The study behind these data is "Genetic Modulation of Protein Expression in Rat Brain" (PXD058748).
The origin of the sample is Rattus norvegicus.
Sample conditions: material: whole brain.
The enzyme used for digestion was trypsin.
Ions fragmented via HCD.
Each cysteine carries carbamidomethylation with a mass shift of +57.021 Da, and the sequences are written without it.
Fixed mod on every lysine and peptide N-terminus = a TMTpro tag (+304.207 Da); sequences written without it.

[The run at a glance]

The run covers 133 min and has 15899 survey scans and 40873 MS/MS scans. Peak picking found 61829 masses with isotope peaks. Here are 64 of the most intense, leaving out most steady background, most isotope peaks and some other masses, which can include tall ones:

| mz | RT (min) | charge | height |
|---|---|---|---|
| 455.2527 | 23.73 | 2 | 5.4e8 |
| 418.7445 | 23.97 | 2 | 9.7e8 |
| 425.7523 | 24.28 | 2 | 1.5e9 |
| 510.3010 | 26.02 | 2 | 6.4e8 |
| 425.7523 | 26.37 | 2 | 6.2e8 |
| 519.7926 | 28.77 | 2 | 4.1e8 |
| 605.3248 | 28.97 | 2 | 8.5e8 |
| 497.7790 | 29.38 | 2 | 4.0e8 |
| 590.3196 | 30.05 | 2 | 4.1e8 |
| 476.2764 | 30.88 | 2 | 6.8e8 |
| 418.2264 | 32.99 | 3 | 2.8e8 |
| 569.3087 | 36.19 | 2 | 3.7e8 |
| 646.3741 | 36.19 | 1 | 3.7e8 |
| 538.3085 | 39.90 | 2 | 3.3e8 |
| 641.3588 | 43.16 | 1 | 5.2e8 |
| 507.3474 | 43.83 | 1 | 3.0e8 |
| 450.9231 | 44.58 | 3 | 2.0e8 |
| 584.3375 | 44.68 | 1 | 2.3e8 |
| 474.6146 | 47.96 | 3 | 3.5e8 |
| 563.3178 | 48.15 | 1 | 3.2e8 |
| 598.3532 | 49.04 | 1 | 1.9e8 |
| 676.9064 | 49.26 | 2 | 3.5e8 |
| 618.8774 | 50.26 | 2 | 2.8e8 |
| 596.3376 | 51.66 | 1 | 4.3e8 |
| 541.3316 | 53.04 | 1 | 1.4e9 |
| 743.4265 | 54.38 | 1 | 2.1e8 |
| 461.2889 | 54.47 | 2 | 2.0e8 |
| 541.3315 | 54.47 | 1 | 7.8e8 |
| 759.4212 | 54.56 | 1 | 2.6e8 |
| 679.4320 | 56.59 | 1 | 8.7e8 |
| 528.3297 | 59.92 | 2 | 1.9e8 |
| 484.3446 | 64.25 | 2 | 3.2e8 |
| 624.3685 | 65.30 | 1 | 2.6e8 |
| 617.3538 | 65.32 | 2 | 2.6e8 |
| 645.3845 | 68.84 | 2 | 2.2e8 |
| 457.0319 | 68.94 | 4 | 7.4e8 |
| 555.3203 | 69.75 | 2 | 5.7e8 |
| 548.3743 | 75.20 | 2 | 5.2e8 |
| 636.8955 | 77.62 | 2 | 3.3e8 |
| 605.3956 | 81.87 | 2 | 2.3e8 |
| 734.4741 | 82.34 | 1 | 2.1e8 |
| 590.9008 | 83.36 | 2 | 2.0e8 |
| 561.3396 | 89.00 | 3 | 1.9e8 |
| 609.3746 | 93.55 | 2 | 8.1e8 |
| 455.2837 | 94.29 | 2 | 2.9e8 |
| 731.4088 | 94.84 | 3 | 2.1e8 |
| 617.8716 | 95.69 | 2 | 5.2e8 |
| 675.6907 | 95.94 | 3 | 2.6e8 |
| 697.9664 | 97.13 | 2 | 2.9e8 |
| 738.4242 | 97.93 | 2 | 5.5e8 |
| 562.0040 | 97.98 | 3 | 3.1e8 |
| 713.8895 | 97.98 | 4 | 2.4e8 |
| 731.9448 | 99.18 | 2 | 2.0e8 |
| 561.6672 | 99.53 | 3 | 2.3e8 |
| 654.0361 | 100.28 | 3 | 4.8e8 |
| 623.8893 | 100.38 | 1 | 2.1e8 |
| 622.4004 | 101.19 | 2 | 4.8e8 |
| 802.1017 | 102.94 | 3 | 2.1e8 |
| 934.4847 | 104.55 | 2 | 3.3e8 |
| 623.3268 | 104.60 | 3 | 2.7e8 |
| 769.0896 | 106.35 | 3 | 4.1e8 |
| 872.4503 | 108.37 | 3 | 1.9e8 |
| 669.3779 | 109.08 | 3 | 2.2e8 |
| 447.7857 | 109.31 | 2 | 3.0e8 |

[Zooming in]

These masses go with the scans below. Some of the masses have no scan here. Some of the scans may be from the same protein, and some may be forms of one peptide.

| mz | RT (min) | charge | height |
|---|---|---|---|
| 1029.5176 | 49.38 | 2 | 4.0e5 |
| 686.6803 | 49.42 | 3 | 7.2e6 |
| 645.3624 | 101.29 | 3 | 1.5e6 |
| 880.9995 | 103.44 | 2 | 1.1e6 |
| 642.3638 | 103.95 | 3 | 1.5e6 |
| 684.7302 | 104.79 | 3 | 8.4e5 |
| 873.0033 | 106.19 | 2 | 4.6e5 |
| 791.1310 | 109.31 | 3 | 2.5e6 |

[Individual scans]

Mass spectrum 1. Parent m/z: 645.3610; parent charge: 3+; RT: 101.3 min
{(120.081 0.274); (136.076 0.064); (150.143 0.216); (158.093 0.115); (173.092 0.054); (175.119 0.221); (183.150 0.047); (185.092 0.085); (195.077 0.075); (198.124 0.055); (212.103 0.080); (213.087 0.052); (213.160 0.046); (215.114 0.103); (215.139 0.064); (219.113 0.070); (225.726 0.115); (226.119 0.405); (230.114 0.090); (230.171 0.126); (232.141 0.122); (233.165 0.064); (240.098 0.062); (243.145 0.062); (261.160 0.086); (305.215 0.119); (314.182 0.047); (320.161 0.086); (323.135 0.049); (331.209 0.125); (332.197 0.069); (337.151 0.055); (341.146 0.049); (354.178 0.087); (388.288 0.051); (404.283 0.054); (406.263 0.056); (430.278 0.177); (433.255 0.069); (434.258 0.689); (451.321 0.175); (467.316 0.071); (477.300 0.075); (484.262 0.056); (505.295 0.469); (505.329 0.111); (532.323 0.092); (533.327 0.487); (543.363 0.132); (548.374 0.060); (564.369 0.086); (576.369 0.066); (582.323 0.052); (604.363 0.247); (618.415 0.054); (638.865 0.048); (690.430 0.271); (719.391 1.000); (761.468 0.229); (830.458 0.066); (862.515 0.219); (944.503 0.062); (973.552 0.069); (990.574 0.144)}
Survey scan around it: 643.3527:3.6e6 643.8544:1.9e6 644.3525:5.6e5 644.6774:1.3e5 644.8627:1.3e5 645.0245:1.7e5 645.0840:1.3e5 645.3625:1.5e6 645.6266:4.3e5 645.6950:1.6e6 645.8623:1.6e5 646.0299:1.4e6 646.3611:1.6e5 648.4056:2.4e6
Annotated peaks:
120.081 immonium F
158.093 y1-NH3
173.092 internal TA
175.119 y1
185.092 internal DP-CO
198.124 internal PQ-CO
212.103 internal QT-H2O
213.087 internal DP
213.160 internal IV
215.114 y2-NH3
219.113 internal AF
226.119 internal PQ
230.114 internal QT
232.141 y2
233.165 internal FI-CO
261.160 internal FI
305.215 tag ion
314.182 y3-NH3
320.161 internal TAF
331.209 y3
332.197 internal AFI
341.146 internal DPQ
354.178 internal PQQ
406.263 a1
430.278 y4
434.258 b1
477.300 a2
505.295 b2
543.363 y5
576.369 a3
604.363 b3
690.430 y6
719.391 b4
761.468 y7
862.515 y8
944.503 b6
973.552 y9-NH3
990.574 y9
Leading candidate: EAVDPQQTAFIVVGR, very strong
Source protein: Phosphoacetylglucosamine mutase (Pgm3, A6I1U8)

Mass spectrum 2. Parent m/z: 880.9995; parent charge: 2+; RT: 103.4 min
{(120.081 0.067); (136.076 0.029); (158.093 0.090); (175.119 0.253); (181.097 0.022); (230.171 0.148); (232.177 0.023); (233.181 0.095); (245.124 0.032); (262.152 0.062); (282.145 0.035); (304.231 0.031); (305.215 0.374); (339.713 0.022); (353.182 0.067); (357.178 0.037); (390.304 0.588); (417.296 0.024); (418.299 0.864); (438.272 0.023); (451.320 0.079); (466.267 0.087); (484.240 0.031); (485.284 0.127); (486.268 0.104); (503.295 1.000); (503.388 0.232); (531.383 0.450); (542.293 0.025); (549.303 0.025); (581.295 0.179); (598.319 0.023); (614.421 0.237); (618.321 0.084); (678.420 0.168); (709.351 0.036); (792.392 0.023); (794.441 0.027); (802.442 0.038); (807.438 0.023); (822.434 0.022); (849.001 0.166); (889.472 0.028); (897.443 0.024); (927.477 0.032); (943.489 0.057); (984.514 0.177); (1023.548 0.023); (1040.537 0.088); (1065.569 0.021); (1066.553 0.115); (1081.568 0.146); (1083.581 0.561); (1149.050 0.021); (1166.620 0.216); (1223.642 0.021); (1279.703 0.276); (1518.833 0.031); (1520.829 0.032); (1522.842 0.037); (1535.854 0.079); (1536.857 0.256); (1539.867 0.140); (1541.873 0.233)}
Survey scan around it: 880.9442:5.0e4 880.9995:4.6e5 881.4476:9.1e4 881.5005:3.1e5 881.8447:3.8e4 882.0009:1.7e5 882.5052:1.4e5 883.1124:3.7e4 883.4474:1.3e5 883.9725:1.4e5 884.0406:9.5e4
Annotated peaks:
158.093 y1-NH3
175.119 y1
245.124 y2-NH3
262.152 y2
282.145 internal PPS
305.215 tag ion
353.182 internal PPSA
357.178 internal LDQ
390.304 a1
418.299 b1
466.267 internal PPSAL
484.240 internal PSALD
485.284 y4-H2O
486.268 y4-NH3
503.295 y4
503.388 a2
531.383 b2
542.293 y10++
581.295 internal PPSALD
614.421 b3-CH4SO
618.321 y5
678.420 b3
802.442 y7
849.001 prec-CH4SO++
889.472 y8
1065.569 y10-H2O
1066.553 y10-NH3
1083.581 y10
1166.620 y11-CH4SO
1279.703 y12-CH4SO
Leading candidate: IIM(ox)PPSALDQLSR, very strong
Source protein: Ubiquitin recognition factor in ER-associated degradation protein 1 (Ufd1, Q9ES53)

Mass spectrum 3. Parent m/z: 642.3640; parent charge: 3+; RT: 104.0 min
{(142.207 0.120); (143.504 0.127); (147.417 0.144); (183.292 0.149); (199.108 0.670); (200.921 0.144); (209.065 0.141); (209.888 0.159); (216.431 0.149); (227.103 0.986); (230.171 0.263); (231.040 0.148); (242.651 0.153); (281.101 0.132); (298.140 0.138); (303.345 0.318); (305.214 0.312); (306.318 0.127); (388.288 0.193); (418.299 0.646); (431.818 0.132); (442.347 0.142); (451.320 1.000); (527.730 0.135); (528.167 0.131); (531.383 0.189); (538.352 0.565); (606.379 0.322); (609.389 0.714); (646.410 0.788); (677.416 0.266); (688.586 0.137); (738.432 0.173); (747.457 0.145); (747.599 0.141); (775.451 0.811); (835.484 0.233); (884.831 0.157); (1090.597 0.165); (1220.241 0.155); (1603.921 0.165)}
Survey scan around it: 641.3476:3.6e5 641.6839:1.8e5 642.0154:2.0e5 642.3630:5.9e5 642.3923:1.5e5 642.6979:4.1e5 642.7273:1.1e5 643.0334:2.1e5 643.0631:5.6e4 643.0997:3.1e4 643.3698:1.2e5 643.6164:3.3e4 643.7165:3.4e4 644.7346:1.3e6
Annotated peaks:
199.108 internal PE-CO
227.103 internal PE
298.140 internal PEA
305.214 tag ion
418.299 b1
451.320 y1
531.383 b2
538.352 y2
609.389 y3
646.410 b3
738.432 y4
747.457 a4
775.451 b4
835.484 y5
1090.597 b7
Leading candidate: LLDELSDPEASK, very strong
Source protein: Dmx-like 2 (Dmxl2, F1M3W5)

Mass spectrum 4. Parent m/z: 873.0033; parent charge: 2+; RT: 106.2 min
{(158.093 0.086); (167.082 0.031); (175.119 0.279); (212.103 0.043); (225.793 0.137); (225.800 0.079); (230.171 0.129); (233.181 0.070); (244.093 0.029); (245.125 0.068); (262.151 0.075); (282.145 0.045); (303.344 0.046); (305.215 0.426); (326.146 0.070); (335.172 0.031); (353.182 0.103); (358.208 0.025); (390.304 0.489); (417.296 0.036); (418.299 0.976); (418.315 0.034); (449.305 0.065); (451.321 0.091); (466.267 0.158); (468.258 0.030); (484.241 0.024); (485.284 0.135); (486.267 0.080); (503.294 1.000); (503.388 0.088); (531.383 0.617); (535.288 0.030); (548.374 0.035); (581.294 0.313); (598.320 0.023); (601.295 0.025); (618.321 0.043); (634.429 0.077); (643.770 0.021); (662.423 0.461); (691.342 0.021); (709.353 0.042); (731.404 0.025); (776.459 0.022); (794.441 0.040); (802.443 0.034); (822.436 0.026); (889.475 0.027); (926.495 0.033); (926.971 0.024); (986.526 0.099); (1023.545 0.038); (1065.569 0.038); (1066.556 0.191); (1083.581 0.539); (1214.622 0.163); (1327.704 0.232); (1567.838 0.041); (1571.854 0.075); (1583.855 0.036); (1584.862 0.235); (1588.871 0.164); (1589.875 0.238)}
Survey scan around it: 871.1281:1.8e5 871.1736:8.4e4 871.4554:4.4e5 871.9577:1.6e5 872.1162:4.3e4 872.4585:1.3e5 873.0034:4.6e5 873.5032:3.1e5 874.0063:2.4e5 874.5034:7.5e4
Against scan 2, the neutral mass is about 15.99 Da lighter. Recurring here: scan 2's b2, y1, y2, y4, y5, y7, y8 and y10. Moved by the same mass: scan 2's b3 to 662.423.
Annotated peaks:
158.093 y1-NH3
175.119 y1
244.093 internal DQ
245.125 y2-NH3
262.151 y2
282.145 internal PPS
305.215 tag ion
353.182 internal PPSA
358.208 y3-NH3
390.304 a1
418.299 b1
466.267 internal PPSAL
484.241 internal PSALD
485.284 y4-H2O
486.267 y4-NH3
503.294 y4
503.388 a2
531.383 b2
581.294 internal PPSALD
601.295 y5-NH3
618.321 y5
634.429 a3
662.423 b3
731.404 y6
802.443 y7
889.475 y8
986.526 y9
1065.569 y10-H2O
1066.556 y10-NH3
1083.581 y10
1214.622 y11
1327.704 y12
Leading candidate: IIMPPSALDQLSR, very strong
Source protein: Ubiquitin recognition factor in ER-associated degradation protein 1 (Ufd1, Q9ES53)

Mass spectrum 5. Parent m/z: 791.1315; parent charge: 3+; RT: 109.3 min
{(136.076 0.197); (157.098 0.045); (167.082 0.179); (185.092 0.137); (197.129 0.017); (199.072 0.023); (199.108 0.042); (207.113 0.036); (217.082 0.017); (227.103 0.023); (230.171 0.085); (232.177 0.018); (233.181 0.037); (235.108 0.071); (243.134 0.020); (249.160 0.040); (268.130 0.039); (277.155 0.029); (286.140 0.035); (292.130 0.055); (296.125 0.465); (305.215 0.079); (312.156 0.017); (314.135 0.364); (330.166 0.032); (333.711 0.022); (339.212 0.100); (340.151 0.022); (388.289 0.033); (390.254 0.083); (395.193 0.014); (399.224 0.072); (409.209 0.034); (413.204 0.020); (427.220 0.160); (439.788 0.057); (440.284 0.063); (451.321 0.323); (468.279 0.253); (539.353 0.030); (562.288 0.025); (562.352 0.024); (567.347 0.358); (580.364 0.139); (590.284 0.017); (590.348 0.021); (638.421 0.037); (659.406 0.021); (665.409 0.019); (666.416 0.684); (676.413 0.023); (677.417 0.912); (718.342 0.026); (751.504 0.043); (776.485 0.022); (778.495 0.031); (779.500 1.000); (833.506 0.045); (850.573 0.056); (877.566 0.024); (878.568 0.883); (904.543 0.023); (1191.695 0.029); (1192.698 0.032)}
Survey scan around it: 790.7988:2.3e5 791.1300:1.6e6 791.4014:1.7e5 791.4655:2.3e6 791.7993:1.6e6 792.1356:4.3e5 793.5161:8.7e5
Annotated peaks:
136.076 immonium Y
157.098 internal GV
167.082 internal PS-H2O
185.092 internal PS
197.129 internal VP
199.072 internal SE-H2O
199.108 internal PE-CO
207.113 internal YA-CO
217.082 internal SE
227.103 internal PE
235.108 internal YA
243.134 internal EL
249.160 internal LY-CO
277.155 internal LY
292.130 internal YAG
296.125 internal PSE-H2O
305.215 tag ion
312.156 internal SEL-H2O
314.135 internal PSE
330.166 internal SEL
339.212 y3++
413.204 internal VPSE
427.220 internal PSEL
440.284 a1
451.321 y1
468.279 b1
539.353 a2
562.352 y2-H2O
567.347 b2
580.364 y2
590.284 internal PSELY
638.421 a3
659.406 y3-H2O
666.416 b3
677.417 y3
751.504 a4
776.485 y4
779.500 b4
833.506 y5
850.573 a5
878.568 b5
904.543 y6
1191.695 b8
1192.698 b8 isotope
Leading candidate: YVVLVPSELYAGVPEK, very strong
Source protein: Alpha-1-macroglobulin (A1m, Q63041)

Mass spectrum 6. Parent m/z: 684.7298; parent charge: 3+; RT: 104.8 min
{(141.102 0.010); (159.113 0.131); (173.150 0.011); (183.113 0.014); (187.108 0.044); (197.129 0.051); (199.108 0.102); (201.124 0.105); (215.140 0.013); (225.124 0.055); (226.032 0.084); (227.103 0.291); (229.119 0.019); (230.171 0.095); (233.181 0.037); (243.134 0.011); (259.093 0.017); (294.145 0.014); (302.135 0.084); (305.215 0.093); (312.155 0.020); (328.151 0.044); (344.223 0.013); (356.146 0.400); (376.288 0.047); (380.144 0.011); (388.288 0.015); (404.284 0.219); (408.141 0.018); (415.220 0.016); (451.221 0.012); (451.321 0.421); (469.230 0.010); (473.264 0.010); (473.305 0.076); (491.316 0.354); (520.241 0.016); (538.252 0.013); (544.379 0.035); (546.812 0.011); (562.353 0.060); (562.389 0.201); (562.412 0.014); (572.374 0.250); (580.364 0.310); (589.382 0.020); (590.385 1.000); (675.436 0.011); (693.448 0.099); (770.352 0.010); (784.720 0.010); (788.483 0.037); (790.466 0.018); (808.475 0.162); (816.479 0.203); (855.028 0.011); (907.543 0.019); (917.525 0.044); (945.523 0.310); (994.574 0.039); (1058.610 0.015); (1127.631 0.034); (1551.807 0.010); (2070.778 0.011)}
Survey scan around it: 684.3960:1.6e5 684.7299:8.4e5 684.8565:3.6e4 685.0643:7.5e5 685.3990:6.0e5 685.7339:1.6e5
Annotated peaks:
159.113 internal SV-CO
183.113 internal IS-H2O
187.108 internal SV
197.129 internal VP
199.108 internal PE-CO
201.124 internal IS
215.140 internal EI-CO
225.124 internal EI-H2O
227.103 internal PE
229.119 internal DL
243.134 internal EI
259.093 internal EE
302.135 internal SVD
305.215 tag ion
356.146 internal PEE
376.288 a1
404.284 b1
415.220 internal ISVD
451.321 y1
469.230 internal PEEI
473.305 b2-H2O
491.316 b2
562.353 y2-H2O
562.389 a3
572.374 b3-H2O
580.364 y2
590.385 b3
675.436 y3-H2O
693.448 y3
788.483 a5
790.466 y4-H2O
808.475 y4
816.479 b5
907.543 y5
917.525 a6
945.523 b6
994.574 y6
1058.610 b7
1127.631 b8-H2O
Leading candidate: VSVPEEISVDLEK, very strong
Source protein: Rho guanine nucleotide exchange factor 12 (Arhgef12, Q5BMA6)

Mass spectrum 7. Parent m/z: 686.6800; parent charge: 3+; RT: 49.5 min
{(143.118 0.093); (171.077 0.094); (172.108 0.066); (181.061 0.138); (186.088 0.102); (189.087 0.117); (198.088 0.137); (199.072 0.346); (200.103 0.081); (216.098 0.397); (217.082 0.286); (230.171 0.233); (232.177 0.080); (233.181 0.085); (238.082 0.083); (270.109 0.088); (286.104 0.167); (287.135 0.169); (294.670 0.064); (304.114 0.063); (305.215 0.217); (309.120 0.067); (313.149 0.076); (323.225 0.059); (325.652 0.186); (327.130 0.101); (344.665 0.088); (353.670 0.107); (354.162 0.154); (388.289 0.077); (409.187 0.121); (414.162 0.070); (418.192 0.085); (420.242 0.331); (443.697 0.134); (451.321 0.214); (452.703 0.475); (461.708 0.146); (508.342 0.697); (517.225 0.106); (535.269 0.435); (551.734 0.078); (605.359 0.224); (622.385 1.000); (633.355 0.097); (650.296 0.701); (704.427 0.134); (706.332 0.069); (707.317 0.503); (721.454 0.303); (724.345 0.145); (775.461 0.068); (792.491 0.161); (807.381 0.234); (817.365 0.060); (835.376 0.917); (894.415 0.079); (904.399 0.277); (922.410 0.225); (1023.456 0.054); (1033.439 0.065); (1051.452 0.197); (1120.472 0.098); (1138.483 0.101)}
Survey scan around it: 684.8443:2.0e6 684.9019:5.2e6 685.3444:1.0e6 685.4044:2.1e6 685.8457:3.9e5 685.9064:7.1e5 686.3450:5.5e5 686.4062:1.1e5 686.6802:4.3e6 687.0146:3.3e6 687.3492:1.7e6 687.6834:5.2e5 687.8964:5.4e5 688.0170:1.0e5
Annotated peaks:
172.108 internal QA-CO
186.088 internal GQ
189.087 internal SE-CO
198.088 internal QS-H2O
199.072 internal SE-H2O
200.103 internal QA
216.098 internal QS
217.082 internal SE
286.104 internal SES-H2O
287.135 internal SQA
304.114 internal SES
305.215 tag ion
420.242 b1
451.321 y1
508.342 y2
535.269 b2
605.359 y3-NH3
622.385 y3
650.296 b3
704.427 y4-NH3
707.317 b4
721.454 y4
775.461 y5-NH3
792.491 y5
807.381 a5
817.365 b5-H2O
835.376 b5
894.415 a6
904.399 b6-H2O
922.410 b6
1023.456 a7
1033.439 b7-H2O
1051.452 b7
1120.472 b8-H2O
1138.483 b8
Leading candidate: DDDGQSESQAVNGK, very strong
Source protein: Chromogranin-A (Chga, P10354)

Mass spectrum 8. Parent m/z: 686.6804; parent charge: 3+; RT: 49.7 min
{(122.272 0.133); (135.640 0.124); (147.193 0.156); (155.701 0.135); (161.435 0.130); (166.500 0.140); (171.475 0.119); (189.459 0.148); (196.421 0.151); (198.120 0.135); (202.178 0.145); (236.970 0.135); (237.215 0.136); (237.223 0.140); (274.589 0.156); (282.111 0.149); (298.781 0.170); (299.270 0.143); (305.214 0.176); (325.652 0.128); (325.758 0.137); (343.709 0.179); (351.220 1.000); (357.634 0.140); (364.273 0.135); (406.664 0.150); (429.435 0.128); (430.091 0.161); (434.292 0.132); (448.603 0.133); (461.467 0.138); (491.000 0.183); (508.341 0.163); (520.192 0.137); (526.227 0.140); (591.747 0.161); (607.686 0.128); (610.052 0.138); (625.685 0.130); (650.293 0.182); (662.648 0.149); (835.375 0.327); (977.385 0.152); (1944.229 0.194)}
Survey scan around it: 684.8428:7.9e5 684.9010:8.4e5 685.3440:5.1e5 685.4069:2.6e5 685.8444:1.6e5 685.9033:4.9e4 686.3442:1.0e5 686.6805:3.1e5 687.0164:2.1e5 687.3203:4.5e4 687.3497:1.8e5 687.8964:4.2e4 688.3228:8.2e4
The same precursor as scan 7 and at about the same time. The peaks in common include that scan's b3, b5 and y2.
Annotated peaks:
305.214 tag ion
434.292 y1-NH3
508.341 y2
650.293 b3
835.375 b5
Leading candidate: DDDGQSESQAVNGK, weak
Source protein: Chromogranin-A (Chga, P10354), if the peptide is right

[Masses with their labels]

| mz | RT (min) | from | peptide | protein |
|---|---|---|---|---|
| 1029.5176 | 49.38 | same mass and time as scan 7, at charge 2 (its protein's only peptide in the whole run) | DDDGQSESQAVNGK | Chga (rests on one peptide) |
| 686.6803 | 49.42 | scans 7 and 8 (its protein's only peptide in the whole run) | DDDGQSESQAVNGK | Chga (rests on one peptide) |
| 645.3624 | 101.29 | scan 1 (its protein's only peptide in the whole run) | EAVDPQQTAFIVVGR | Pgm3 (rests on one peptide) |
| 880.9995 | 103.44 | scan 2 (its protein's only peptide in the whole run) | IIM(ox)PPSALDQLSR | Ufd1 (rests on one peptide) |
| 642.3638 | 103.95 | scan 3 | LLDELSDPEASK | Dmxl2 |
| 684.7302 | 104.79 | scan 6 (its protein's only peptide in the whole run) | VSVPEEISVDLEK | Arhgef12 (rests on one peptide) |
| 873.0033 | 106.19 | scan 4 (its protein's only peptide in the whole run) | IIMPPSALDQLSR | Ufd1 (rests on one peptide) |
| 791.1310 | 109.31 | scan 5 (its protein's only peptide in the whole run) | YVVLVPSELYAGVPEK | A1m (rests on one peptide) |